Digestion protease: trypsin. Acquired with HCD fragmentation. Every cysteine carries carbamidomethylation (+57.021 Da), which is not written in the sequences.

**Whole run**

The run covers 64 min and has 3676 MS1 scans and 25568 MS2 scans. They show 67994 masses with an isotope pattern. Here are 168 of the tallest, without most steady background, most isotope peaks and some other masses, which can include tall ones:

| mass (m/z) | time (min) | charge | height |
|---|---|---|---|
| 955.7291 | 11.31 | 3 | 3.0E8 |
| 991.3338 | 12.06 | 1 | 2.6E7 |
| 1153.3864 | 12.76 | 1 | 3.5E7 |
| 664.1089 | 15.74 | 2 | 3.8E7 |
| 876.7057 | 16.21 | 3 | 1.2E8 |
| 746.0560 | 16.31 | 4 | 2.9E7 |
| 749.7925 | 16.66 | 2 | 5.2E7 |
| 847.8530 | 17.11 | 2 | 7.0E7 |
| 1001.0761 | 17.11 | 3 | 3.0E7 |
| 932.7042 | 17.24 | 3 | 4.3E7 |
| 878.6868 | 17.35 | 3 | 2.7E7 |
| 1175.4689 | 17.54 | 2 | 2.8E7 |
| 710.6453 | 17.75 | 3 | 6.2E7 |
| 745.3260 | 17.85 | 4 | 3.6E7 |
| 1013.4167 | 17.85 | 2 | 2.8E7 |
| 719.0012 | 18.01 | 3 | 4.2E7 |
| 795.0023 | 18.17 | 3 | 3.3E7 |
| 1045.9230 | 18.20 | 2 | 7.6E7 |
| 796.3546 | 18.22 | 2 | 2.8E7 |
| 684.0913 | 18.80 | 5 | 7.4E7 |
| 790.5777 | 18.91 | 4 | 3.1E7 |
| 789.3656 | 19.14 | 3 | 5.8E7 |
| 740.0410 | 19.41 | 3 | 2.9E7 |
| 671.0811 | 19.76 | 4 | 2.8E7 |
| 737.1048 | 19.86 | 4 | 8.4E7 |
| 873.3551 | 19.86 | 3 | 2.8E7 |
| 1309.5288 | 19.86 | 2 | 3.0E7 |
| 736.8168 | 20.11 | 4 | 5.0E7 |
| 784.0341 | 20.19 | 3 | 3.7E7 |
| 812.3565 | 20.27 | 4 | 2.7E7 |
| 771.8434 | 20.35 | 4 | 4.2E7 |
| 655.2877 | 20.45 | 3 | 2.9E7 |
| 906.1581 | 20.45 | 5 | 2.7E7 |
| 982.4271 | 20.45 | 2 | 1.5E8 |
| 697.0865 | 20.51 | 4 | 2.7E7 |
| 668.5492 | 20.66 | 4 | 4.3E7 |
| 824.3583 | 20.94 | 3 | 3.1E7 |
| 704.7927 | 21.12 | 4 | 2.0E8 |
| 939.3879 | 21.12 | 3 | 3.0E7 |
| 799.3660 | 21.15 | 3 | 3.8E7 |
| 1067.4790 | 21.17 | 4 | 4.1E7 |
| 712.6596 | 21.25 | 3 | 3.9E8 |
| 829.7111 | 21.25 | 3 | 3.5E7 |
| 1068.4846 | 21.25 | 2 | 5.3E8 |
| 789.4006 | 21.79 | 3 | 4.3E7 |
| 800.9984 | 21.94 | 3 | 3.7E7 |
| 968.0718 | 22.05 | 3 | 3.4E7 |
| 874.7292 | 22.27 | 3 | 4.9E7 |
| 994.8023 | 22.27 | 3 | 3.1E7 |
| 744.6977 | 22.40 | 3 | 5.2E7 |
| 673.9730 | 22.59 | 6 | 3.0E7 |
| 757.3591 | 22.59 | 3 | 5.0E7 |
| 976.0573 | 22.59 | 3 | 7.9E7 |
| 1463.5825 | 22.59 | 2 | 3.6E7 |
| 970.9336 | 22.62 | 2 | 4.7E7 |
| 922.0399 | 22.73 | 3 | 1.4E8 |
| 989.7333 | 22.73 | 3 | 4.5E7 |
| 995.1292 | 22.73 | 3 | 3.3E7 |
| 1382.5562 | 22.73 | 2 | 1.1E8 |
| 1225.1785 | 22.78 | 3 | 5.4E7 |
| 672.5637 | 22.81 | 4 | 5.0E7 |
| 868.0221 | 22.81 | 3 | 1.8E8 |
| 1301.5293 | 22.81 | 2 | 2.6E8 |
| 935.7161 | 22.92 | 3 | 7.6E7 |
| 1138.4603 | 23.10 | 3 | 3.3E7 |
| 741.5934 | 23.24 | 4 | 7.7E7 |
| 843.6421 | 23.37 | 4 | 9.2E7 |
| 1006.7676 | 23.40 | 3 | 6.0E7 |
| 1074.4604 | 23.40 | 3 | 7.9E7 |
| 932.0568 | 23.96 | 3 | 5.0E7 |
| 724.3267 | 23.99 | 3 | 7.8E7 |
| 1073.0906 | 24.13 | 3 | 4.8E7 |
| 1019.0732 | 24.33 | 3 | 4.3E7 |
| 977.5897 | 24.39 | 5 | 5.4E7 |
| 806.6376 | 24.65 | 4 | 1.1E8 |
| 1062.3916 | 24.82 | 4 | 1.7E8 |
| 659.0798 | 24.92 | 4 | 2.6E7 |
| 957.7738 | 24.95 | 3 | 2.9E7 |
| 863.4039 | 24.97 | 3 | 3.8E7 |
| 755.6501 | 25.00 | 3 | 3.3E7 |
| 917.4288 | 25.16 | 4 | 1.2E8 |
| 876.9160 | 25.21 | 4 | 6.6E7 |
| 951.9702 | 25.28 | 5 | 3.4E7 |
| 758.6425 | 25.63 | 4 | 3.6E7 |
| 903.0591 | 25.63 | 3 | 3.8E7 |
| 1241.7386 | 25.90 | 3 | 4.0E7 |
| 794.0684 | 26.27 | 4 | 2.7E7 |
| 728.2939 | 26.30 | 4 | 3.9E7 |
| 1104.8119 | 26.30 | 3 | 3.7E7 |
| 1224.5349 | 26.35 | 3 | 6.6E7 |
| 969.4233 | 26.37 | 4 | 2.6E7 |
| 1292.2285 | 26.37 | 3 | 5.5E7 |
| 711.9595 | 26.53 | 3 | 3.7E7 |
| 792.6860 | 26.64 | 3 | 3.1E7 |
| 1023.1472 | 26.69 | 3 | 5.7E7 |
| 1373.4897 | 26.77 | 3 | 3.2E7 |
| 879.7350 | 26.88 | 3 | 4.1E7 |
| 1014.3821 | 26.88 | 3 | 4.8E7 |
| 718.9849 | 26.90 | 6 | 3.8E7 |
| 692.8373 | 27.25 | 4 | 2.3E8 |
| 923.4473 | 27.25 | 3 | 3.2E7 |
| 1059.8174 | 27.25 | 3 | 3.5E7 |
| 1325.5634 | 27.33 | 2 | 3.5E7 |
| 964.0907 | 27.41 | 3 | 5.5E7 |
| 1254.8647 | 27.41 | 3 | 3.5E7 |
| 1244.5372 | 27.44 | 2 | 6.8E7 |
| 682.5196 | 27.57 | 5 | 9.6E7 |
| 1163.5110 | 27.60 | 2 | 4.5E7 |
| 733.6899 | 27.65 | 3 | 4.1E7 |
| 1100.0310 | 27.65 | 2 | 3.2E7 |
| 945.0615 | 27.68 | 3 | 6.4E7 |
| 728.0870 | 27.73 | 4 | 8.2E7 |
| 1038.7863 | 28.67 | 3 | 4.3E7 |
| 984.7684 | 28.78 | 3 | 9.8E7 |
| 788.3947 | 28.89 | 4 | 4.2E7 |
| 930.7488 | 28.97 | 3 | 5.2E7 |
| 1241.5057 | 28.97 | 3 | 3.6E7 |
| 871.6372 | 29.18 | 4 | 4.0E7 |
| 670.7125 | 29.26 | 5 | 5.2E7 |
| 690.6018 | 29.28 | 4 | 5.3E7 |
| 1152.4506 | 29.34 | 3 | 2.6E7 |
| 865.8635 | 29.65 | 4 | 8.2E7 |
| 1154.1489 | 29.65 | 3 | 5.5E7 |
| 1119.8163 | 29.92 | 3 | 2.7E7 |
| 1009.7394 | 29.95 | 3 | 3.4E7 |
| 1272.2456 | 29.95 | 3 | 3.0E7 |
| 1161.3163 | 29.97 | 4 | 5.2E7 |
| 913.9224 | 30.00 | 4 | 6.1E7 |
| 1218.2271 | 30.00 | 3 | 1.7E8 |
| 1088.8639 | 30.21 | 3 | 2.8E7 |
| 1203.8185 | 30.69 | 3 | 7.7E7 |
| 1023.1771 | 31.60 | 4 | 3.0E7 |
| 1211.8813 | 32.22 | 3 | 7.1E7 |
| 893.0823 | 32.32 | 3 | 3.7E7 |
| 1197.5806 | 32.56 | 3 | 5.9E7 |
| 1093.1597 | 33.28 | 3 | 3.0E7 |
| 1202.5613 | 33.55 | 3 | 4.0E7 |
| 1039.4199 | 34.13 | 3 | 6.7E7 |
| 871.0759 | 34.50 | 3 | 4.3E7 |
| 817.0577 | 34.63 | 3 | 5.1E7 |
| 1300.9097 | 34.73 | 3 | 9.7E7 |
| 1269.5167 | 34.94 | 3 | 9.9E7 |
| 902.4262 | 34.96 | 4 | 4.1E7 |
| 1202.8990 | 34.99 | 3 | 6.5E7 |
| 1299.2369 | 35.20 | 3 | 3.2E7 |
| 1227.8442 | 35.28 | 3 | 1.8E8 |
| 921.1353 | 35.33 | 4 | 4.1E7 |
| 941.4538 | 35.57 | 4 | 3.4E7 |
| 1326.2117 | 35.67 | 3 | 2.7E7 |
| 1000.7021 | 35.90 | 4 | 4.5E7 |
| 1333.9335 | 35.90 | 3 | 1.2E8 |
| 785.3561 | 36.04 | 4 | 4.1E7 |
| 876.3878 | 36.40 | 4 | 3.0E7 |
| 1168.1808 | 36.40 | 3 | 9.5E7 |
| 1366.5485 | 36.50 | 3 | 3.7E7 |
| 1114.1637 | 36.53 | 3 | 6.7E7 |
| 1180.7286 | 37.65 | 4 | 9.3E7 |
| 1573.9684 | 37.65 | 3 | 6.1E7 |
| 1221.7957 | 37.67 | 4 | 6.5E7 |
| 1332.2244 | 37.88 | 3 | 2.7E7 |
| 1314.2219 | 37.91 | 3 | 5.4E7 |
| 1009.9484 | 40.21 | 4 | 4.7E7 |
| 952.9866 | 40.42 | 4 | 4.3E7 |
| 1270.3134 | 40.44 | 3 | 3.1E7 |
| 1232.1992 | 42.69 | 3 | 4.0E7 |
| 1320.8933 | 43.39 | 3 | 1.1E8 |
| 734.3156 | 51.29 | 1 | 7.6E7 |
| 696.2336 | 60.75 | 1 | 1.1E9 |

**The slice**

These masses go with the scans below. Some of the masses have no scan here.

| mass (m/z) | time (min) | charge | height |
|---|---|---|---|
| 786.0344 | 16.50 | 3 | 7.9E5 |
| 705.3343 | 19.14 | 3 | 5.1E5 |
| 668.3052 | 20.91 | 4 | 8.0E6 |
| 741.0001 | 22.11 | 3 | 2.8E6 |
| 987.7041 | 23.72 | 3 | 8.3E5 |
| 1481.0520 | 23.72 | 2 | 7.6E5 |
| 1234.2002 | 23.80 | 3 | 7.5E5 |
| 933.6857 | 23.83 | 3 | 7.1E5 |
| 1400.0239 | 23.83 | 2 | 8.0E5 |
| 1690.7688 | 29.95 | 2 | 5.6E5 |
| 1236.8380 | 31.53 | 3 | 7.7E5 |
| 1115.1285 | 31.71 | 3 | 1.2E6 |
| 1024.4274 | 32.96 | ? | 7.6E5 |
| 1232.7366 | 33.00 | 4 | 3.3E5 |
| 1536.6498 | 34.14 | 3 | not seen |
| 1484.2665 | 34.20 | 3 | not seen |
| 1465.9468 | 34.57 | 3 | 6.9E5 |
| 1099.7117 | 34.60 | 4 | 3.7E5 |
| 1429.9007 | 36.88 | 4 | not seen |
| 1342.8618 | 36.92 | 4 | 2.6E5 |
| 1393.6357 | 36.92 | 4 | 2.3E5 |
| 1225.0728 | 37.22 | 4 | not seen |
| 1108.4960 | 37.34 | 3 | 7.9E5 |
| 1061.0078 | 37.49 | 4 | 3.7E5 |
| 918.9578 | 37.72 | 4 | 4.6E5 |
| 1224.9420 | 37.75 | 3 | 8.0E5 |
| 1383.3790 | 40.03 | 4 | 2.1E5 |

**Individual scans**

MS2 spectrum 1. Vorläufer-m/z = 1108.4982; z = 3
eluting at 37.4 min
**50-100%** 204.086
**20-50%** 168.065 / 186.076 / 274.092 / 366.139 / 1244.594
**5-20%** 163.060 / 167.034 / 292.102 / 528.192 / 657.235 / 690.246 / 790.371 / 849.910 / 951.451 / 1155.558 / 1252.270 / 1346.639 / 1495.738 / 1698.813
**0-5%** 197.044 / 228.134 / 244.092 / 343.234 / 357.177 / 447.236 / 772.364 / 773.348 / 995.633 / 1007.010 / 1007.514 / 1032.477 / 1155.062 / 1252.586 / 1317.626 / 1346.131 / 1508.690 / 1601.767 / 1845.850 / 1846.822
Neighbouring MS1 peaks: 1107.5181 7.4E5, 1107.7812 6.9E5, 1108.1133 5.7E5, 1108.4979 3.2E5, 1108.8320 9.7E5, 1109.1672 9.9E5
Putative peptide: LNEASFQPPPGVNICDVNWK carrying about 1038 Da of N-glycan of unsettled composition [0.90]
Matched peaks:
* 204.086 = HexNAc
* 366.139 = HexHexNAc
* 168.065 = HexNAc-2H2O
* 1244.594 = Y1(2+)
* 186.076 = HexNAc-H2O
* 790.371 = b(7)
* 528.192 = Hex2HexNAc
* 1346.639 = Y2(2+)+i
* 1495.738 = y(13)
* 773.348 = b(7)-17
* 1317.626 = Y1+Fuc(2+)
* 447.236 = y(3)
* 228.134 = b(2)
* 357.177 = b(3)
* 1346.131 = Y2(2+)
* 772.364 = b(7)-18
* 244.092 = NE internal

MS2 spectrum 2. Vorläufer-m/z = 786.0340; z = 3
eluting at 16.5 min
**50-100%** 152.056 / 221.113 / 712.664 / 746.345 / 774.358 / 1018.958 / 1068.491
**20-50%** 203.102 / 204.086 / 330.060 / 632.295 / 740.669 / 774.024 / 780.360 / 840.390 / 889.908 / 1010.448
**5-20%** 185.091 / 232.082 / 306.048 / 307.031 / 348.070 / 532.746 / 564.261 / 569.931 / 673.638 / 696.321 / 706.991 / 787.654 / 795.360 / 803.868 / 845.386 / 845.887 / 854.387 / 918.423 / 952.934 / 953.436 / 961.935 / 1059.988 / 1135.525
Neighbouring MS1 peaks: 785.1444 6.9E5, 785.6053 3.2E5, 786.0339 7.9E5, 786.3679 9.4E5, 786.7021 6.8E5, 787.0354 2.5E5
Putative peptide: no peptide assigned

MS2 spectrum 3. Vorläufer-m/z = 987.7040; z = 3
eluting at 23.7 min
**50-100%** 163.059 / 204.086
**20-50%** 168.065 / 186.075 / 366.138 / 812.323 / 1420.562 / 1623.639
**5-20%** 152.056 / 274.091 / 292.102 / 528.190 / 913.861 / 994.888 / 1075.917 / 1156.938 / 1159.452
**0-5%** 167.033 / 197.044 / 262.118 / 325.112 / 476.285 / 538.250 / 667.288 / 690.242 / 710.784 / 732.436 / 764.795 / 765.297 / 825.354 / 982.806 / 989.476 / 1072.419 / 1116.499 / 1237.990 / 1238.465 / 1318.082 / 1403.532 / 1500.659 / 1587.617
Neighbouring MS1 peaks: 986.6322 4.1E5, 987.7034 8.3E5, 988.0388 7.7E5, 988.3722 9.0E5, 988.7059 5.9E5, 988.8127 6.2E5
Putative peptide: NFSSCSAEDFEK, glycosylated (about 1541 Da of glycan, composition uncertain) [0.90]
Matched peaks:
* 204.086 = HexNAc
* 168.065 = HexNAc-2H2O
* 366.138 = HexHexNAc
* 1623.639 = Y1
* 186.075 = HexNAc-H2O
* 812.323 = Y1(2+)
* 1420.562 = Y0
* 1075.917 = Y4(2+)
* 994.888 = Y3(2+)
* 528.190 = Hex2HexNAc
* 1159.452 = y(10)
* 913.861 = Y2(2+)
* 1156.938 = Y5(2+)
* 710.784 = Y0(2+)
* 538.250 = y(4)
* 1072.419 = y(9)
* 825.354 = y(7)
* 262.118 = b(2)
* 667.288 = y(5)

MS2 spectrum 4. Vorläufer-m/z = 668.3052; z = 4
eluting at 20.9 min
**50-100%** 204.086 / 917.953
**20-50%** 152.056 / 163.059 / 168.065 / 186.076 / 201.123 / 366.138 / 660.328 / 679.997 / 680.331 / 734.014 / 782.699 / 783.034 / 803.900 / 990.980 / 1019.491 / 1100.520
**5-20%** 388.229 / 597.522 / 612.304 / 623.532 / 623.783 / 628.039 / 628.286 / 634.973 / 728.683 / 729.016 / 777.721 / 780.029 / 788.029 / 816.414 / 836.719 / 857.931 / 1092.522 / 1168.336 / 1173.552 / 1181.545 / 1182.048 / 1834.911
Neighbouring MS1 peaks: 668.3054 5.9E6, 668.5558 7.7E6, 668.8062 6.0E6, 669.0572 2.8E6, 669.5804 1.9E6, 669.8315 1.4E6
Putative peptide: no peptide assigned

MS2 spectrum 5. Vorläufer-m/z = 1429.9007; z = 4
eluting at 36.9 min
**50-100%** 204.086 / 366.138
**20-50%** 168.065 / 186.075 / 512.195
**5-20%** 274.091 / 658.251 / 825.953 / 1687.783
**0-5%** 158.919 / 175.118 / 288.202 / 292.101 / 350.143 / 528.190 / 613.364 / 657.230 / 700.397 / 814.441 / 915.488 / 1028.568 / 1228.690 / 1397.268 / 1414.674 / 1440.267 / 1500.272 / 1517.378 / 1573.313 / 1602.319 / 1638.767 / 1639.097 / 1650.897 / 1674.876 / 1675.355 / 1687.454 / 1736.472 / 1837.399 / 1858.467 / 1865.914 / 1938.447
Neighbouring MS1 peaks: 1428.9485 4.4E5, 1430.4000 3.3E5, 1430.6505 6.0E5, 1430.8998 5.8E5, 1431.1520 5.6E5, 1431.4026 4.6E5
Putative peptide: RSNYTPITNVPPEVTVLTNSPVELR with an N-glycan of about 2920 Da, composition not settled [0.90]
Matched peaks:
* 204.086 = HexNAc
* 366.138 = HexHexNAc
* 168.065 = HexNAc-2H2O
* 512.195 = HexHexNAcFuc
* 186.075 = HexNAc-H2O
* 274.091 = NeuAc-H2O
* 825.953 = y(15)(2+)
* 1573.313 = Y1+Fuc(2+)
* 657.230 = HexHexNAcNeuAc
* 1650.897 = y(15)
* 292.101 = NeuAc
* 528.190 = Hex2HexNAc
* 175.118 = y(1)
* 1028.568 = y(9)
* 915.488 = y(8)
* 288.202 = y(2)
* 613.364 = y(5)
* 1500.272 = Y1(2+)
* 700.397 = y(6)
* 814.441 = y(7)
* 1228.690 = y(11)

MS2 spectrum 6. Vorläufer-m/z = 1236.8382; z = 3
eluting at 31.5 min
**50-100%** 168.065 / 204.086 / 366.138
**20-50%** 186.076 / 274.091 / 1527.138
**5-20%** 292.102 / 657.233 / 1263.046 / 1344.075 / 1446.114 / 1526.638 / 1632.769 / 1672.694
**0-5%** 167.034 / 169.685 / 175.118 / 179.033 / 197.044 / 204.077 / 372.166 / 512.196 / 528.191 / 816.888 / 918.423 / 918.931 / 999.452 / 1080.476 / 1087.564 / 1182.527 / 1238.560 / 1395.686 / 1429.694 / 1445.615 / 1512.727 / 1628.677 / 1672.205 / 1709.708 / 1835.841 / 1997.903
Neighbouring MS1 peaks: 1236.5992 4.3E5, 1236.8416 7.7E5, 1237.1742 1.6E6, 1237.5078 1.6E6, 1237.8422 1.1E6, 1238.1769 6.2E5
Putative peptide: not identified

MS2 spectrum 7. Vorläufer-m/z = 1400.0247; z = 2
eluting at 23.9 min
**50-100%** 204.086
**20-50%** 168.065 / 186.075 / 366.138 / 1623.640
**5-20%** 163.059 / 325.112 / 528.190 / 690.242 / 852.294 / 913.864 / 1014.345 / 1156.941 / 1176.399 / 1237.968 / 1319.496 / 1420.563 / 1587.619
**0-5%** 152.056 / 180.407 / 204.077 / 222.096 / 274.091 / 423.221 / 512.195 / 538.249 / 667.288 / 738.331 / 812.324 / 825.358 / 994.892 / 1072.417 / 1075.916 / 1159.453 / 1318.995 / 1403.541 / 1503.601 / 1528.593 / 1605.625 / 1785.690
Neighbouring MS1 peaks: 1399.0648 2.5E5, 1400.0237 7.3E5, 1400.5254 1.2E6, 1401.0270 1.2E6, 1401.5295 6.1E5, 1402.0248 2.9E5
Putative peptide: NFSSCSAEDFEK carrying about 1378 Da of N-glycan of unsettled composition [0.90]
Matched peaks:
* 204.086 = HexNAc
* 1623.640 = Y1
* 366.138 = HexHexNAc
* 168.065 = HexNAc-2H2O
* 186.075 = HexNAc-H2O
* 1420.563 = Y0
* 1156.941 = Y5(2+)
* 528.190 = Hex2HexNAc
* 913.864 = Y2(2+)
* 994.892 = Y3(2+)
* 1075.916 = Y4(2+)
* 1159.453 = y(10)
* 538.249 = y(4)
* 1072.417 = y(9)
* 423.221 = y(3)
* 825.358 = y(7)
* 738.331 = y(6)
* 812.324 = Y1(2+)
* 667.288 = y(5)

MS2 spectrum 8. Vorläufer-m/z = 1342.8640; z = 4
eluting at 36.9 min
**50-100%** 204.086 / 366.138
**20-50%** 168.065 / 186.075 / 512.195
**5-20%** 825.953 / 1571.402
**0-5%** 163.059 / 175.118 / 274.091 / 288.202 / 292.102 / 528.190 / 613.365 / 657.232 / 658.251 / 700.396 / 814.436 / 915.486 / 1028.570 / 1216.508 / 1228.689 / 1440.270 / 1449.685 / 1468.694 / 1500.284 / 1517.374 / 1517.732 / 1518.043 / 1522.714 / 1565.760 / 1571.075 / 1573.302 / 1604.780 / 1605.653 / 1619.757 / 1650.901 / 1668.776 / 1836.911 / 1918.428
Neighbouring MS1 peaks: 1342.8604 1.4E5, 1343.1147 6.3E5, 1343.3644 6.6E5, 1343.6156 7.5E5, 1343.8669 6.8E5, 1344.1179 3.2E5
Putative peptide: RSNYTPITNVPPEVTVLTNSPVELR, glycosylated (about 2571 Da of glycan, composition uncertain), taking the precursor as the M+1 isotope peak [0.90]
Matched peaks:
* 204.086 = HexNAc
* 366.138 = HexHexNAc
* 168.065 = HexNAc-2H2O
* 186.075 = HexNAc-H2O
* 512.195 = HexHexNAcFuc
* 825.953 = y(15)(2+)
* 274.091 = NeuAc-H2O
* 1573.302 = Y1+Fuc(2+)
* 1650.901 = y(15)
* 915.486 = y(8)
* 1028.570 = y(9)
* 528.190 = Hex2HexNAc
* 175.118 = y(1)
* 288.202 = y(2)
* 814.436 = y(7)
* 700.396 = y(6)
* 1500.284 = Y1(2+)
* 613.365 = y(5)
* 657.232 = HexHexNAcNeuAc
* 1228.689 = y(11)
* 292.102 = NeuAc

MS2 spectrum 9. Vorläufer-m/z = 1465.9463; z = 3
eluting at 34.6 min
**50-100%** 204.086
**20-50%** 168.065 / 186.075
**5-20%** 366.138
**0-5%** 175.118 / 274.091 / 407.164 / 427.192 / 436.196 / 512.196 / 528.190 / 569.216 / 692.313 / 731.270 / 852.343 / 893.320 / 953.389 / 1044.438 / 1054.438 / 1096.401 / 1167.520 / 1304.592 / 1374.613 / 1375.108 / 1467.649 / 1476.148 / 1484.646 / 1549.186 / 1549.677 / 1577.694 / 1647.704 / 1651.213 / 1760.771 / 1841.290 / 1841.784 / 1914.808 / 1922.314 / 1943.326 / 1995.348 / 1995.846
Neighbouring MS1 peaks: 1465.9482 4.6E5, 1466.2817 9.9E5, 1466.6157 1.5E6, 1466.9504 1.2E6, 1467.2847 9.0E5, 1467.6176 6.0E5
Putative peptide: DVGSCPNSQVFLYNLTTCQQTCR carrying about 1648 Da of N-glycan of unsettled composition [0.90]
Matched peaks:
* 204.086 = HexNAc
* 186.075 = HexNAc-H2O
* 168.065 = HexNAc-2H2O
* 366.138 = HexHexNAc
* 1476.148 = Y1(2+)
* 1054.438 = y(8)
* 1549.677 = Y1+Fuc(2+)+i
* 953.389 = y(7)
* 1375.108 = Y0(2+)+i
* 852.343 = y(6)
* 1167.520 = y(9)
* 1467.649 = b(13)
* 1044.438 = b(10)
* 528.190 = Hex2HexNAc
* 436.196 = y(3)
* 692.313 = y(5)
* 1577.694 = Y2(2+)
* 175.118 = y(1)
* 1374.613 = Y0(2+)
* 1549.186 = Y1+Fuc(2+)
* 512.196 = HexHexNAcFuc
* 427.192 = PNSQ internal
* 1304.592 = b(12)

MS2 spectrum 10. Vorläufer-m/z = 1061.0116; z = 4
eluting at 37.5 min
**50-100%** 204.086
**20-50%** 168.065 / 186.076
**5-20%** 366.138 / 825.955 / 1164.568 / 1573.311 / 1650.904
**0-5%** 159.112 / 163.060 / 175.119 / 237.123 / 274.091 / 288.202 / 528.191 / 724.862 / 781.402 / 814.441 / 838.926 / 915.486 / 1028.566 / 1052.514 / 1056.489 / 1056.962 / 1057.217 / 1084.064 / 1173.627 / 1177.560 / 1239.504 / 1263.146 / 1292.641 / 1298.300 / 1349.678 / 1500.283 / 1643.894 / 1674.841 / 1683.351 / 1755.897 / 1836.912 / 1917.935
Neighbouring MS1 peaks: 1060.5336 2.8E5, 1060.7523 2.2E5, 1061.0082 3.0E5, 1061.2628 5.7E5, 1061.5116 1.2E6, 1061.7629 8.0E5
Putative peptide: RSNYTPITNVPPEVTVLTNSPVELR, glycosylated (about 1445 Da of glycan, composition uncertain) [0.90]
Matched peaks:
* 204.086 = HexNAc
* 186.076 = HexNAc-H2O
* 168.065 = HexNAc-2H2O
* 366.138 = HexHexNAc
* 825.955 = y(15)(2+)
* 1650.904 = y(15)
* 1573.311 = Y1+Fuc(2+)
* 1500.283 = Y1(2+)
* 915.486 = y(8)
* 1674.841 = Y2+Fuc(2+)
* 1028.566 = y(9)
* 528.191 = Hex2HexNAc
* 175.119 = y(1)
* 288.202 = y(2)
* 814.441 = y(7)

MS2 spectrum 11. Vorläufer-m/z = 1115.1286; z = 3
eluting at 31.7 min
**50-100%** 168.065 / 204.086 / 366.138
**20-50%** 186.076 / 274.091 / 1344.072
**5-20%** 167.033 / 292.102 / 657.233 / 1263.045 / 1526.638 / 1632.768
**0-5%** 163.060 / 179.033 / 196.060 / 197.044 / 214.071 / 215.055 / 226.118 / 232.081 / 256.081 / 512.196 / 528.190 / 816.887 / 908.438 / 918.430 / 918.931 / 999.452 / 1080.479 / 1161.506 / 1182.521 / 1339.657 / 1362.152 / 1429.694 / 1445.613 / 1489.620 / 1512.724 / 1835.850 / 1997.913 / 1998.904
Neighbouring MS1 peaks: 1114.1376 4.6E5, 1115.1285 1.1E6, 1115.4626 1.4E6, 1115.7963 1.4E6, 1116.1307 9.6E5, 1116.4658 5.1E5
Putative peptide: not identified

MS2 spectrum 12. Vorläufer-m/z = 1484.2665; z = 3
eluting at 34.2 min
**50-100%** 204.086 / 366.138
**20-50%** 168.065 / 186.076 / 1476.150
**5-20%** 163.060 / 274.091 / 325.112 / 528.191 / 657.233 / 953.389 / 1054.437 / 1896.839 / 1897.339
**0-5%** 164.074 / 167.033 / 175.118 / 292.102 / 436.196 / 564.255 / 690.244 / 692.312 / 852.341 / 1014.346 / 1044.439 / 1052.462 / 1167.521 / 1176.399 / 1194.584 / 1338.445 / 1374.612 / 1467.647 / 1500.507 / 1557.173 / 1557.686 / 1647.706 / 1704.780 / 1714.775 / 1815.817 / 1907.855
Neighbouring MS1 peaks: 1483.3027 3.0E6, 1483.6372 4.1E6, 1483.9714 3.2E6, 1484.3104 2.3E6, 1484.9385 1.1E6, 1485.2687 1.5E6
Putative peptide: DVGSCPNSQVFLYNLTTCQQTCR carrying about 1703 Da of N-glycan of unsettled composition [0.90]
Matched peaks:
* 204.086 = HexNAc
* 366.138 = HexHexNAc
* 168.065 = HexNAc-2H2O
* 1476.150 = Y1(2+)
* 186.076 = HexNAc-H2O
* 528.191 = Hex2HexNAc
* 1054.437 = y(8)
* 953.389 = y(7)
* 1467.647 = b(13)
* 1374.612 = Y0(2+)
* 1044.439 = b(10)
* 1167.521 = y(9)
* 852.341 = y(6)
* 436.196 = y(3)
* 175.118 = y(1)
* 692.312 = y(5)
* 564.255 = y(4)
* 1704.780 = y(13)

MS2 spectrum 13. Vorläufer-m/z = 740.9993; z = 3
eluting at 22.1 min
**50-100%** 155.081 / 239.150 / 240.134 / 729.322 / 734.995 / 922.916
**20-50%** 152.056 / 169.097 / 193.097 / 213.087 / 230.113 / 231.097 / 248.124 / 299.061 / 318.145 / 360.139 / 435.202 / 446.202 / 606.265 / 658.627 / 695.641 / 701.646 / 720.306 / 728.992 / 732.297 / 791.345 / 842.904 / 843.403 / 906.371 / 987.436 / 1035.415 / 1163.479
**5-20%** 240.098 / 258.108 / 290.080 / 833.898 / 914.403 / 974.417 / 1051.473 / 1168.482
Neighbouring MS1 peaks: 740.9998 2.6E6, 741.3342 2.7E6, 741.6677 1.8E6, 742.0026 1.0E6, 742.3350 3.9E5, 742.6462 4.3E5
Putative peptide: QKPATETSMNTASHSLCEQT [0.60] / something else [0.40]
Matched peaks:
* 734.995 = parent-18(3+)
* 239.150 = b(2)-18
* 240.134 = b(2)-17
* 922.916 = b(17)(2+)
* 231.097 = y(2)-17
* 987.436 = b(18)(2+)
* 843.403 = b(16)(2+)+i
* 230.113 = y(2)-18
* 248.124 = y(2)
* 842.904 = b(16)(2+)
* 169.097 = b(3)-17(2+)
* 360.139 = y(3)-17
* 1051.473 = b(19)(2+)
* 240.098 = EQ-18 internal
* 914.403 = b(17)-17(2+)
* 258.108 = EQ internal
* 833.898 = b(16)-18(2+)
* 290.080 = CE internal

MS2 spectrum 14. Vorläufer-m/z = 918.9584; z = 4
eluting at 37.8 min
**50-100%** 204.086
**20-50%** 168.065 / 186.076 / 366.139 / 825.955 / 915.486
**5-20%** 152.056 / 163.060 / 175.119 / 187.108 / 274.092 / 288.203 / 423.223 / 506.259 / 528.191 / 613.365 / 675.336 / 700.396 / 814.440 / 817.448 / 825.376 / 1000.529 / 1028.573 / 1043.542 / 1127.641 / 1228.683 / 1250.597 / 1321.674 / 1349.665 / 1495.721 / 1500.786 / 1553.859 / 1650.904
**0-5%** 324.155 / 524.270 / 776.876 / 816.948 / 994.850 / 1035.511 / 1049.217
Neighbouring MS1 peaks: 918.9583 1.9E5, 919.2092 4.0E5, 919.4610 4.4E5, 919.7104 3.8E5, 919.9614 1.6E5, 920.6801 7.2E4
Putative peptide: RSNYTPITNVPPEVTVLTNSPVELR, glycosylated (about 876 Da of glycan, composition uncertain) [0.90]
Matched peaks:
* 204.086 = HexNAc
* 825.955 = y(15)(2+)
* 366.139 = HexHexNAc
* 168.065 = HexNAc-2H2O
* 915.486 = y(8)
* 186.076 = HexNAc-H2O
* 1028.573 = y(9)
* 1650.904 = y(15)
* 1000.529 = Y1(3+)
* 814.440 = y(7)
* 613.365 = y(5)
* 700.396 = y(6)
* 528.191 = Hex2HexNAc
* 423.223 = VPPE internal
* 175.119 = y(1)
* 1553.859 = y(14)
* 1228.683 = y(11)
* 817.448 = y(15)-17(2+)
* 288.203 = y(2)
* 1127.641 = y(10)
* 324.155 = PPE internal
* 816.948 = y(15)-18(2+)
* 1049.217 = Y1+Fuc(3+)
* 524.270 = PPEVT internal

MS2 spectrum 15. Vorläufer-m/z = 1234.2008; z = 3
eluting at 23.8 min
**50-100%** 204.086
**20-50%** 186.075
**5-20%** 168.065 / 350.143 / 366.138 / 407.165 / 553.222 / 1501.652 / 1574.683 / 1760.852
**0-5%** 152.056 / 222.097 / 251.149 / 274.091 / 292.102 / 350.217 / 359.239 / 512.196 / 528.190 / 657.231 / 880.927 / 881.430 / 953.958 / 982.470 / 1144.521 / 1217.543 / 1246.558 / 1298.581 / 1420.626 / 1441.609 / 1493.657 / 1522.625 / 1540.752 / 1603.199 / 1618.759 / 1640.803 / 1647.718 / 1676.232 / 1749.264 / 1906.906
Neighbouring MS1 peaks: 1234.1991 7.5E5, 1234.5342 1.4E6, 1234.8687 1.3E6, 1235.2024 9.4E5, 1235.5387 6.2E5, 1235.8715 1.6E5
Putative peptide: LHVGNYN(HexNAc6Hex3Fuc1NeuAc1)GTAGDALR picked at isotope +1 [0.90]
Matched peaks:
* 204.086 = HexNAc
* 186.075 = HexNAc-H2O
* 168.065 = HexNAc-2H2O
* 366.138 = HexHexNAc
* 1760.852 = Y1
* 1906.906 = Y1+Fuc
* 274.091 = NeuAc-H2O
* 881.430 = Y1(2+)+i
* 512.196 = HexHexNAcFuc
* 251.149 = b(2)
* 880.927 = Y1(2+)
* 1144.521 = Y4(2+)
* 359.239 = y(3)
* 528.190 = Hex2HexNAc
* 292.102 = NeuAc
* 350.217 = b(3)
* 953.958 = Y1+Fuc(2+)
* 657.231 = HexHexNAcNeuAc
* 982.470 = Y2(2+)

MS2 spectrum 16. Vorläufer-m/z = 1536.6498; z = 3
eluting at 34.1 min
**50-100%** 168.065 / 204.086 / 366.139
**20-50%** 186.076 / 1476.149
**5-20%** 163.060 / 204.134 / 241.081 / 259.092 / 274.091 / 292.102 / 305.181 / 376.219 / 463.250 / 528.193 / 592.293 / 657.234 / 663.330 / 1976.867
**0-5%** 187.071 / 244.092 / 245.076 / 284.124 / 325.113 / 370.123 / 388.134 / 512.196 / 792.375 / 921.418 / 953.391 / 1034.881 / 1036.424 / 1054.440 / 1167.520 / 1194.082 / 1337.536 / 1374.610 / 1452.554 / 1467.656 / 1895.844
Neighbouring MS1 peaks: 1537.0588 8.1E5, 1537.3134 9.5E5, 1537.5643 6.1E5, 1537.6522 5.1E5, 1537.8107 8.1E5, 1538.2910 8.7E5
Putative peptide: unidentified

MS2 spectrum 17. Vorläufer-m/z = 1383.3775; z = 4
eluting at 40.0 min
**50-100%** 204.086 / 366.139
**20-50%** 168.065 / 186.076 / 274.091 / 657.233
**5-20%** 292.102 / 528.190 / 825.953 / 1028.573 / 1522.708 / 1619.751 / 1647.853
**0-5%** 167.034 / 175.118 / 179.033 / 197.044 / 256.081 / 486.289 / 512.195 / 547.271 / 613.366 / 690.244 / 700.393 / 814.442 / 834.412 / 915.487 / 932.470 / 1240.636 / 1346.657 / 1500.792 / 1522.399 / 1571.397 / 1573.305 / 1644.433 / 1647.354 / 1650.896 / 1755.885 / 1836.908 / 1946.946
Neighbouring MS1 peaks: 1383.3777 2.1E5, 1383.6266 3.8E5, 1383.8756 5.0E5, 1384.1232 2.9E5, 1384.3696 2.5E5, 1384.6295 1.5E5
Putative peptide: unidentified

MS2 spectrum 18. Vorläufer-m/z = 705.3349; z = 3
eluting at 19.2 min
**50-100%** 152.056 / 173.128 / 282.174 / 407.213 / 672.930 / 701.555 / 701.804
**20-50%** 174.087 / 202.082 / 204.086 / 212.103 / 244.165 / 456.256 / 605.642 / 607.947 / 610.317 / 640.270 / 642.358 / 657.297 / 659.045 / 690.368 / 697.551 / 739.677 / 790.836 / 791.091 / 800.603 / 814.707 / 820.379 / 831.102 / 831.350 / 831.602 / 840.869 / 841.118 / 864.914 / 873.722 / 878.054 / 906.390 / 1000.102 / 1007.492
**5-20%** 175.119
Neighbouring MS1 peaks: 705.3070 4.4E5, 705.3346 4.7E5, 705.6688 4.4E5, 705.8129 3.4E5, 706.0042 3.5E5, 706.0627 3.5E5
Putative peptide: PNSSPSPSPGQASETPHPRPS [0.90]
Matched peaks:
* 864.914 = y(17)(2+)
* 212.103 = b(2)
* 456.256 = y(4)
* 690.368 = y(6)
* 1007.492 = y(9)

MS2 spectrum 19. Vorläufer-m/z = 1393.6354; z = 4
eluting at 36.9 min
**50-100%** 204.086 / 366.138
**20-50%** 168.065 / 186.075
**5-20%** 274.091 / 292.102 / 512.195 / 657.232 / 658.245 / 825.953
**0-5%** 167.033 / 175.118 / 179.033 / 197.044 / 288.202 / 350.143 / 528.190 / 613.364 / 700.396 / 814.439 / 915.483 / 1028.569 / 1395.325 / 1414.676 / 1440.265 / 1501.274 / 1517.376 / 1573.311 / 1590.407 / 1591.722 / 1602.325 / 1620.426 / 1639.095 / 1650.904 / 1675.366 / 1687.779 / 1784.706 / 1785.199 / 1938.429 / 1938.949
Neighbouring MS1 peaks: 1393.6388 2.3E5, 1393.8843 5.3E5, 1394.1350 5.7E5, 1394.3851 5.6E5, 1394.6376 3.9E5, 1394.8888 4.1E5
Putative peptide: unidentified

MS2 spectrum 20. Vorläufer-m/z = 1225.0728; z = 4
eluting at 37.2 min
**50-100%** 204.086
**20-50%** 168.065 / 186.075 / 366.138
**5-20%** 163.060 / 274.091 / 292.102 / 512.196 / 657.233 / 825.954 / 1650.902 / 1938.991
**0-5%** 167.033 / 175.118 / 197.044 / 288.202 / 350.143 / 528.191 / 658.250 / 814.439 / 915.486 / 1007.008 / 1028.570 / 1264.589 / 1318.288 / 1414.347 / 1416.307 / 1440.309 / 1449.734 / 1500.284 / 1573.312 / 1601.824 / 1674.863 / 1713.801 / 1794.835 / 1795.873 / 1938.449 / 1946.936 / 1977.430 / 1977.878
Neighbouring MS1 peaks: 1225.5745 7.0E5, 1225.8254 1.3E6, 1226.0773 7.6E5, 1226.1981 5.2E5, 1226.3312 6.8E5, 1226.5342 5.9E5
Putative peptide: RSN(HexNAc5Hex4Fuc1NeuAc1)YTPITNVPPEVTVLTNSPVELR [0.90]
Matched peaks:
* 204.086 = HexNAc
* 366.138 = HexHexNAc
* 168.065 = HexNAc-2H2O
* 186.075 = HexNAc-H2O
* 274.091 = NeuAc-H2O
* 512.196 = HexHexNAcFuc
* 657.233 = HexHexNAcNeuAc
* 292.102 = NeuAc
* 825.954 = y(15)(2+)
* 1650.902 = y(15)
* 1573.312 = Y1+Fuc(2+)
* 1674.863 = Y2+Fuc(2+)
* 915.486 = y(8)
* 528.191 = Hex2HexNAc
* 1028.570 = y(9)
* 1500.284 = Y1(2+)
* 1601.824 = Y2(2+)
* 175.118 = y(1)
* 814.439 = y(7)
* 288.202 = y(2)

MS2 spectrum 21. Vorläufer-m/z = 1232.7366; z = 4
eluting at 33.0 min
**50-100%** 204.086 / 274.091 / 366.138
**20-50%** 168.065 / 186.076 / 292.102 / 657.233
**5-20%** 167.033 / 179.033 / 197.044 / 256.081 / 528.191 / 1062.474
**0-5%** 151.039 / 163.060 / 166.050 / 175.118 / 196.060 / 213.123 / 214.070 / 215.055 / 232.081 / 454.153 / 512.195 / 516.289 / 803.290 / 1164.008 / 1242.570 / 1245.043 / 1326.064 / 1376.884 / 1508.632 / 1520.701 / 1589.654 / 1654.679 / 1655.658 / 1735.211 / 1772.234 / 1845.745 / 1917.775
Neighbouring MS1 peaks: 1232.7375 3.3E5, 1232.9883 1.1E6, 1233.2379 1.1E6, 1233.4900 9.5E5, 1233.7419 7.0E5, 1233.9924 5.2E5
Putative peptide: no peptide assigned

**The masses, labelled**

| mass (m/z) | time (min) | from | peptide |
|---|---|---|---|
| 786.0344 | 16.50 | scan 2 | unknown |
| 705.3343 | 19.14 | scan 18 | PNSSPSPSPGQASETPHPRPS |
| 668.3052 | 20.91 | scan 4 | unknown |
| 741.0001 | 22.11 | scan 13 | QKPATETSMNTASHSLCEQT (uncertain) |
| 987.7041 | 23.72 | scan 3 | NFSSCSAEDFEK, glycosylated (about 1541 Da of glycan, composition uncertain) |
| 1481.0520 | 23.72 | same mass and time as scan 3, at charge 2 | NFSSCSAEDFEK carrying about 1541 Da of N-glycan of unsettled composition |
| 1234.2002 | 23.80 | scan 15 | LHVGNYN(HexNAc6Hex3Fuc1NeuAc1)GTAGDALR picked at isotope +1 |
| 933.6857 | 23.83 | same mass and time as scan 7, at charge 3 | NFSSCSAEDFEK, glycosylated (about 1378 Da of glycan, composition uncertain) |
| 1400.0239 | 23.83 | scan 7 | NFSSCSAEDFEK with an N-glycan of about 1378 Da, composition not settled |
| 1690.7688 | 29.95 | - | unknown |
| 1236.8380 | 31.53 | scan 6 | unknown |
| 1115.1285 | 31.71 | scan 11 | unknown |
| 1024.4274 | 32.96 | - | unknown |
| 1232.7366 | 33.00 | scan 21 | unknown |
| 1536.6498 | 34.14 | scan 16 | unknown |
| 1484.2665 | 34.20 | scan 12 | DVGSCPNSQVFLYNLTTCQQTCR, glycosylated (about 1703 Da of glycan, composition uncertain) |
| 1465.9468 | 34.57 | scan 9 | DVGSCPNSQVFLYNLTTCQQTCR, glycosylated (about 1648 Da of glycan, composition uncertain) |
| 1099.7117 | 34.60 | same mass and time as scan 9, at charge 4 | DVGSCPNSQVFLYNLTTCQQTCR with an N-glycan of about 1648 Da, composition not settled |
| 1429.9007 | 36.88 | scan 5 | RSNYTPITNVPPEVTVLTNSPVELR plus an N-glycan near 2920 Da; its composition is open |
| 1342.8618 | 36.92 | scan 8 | RSNYTPITNVPPEVTVLTNSPVELR carrying about 2571 Da of N-glycan of unsettled composition, taking the precursor as the M+1 isotope peak |
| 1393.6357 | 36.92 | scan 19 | unknown |
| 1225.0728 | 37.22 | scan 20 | RSN(HexNAc5Hex4Fuc1NeuAc1)YTPITNVPPEVTVLTNSPVELR |
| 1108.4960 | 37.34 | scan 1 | LNEASFQPPPGVNICDVNWK, glycosylated (about 1038 Da of glycan, composition uncertain) |
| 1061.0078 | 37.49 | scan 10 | RSNYTPITNVPPEVTVLTNSPVELR plus an N-glycan near 1445 Da; its composition is open |
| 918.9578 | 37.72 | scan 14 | RSNYTPITNVPPEVTVLTNSPVELR carrying about 876 Da of N-glycan of unsettled composition |
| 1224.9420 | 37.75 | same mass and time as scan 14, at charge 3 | RSNYTPITNVPPEVTVLTNSPVELR, glycosylated (about 876 Da of glycan, composition uncertain) |
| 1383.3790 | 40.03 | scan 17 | unknown |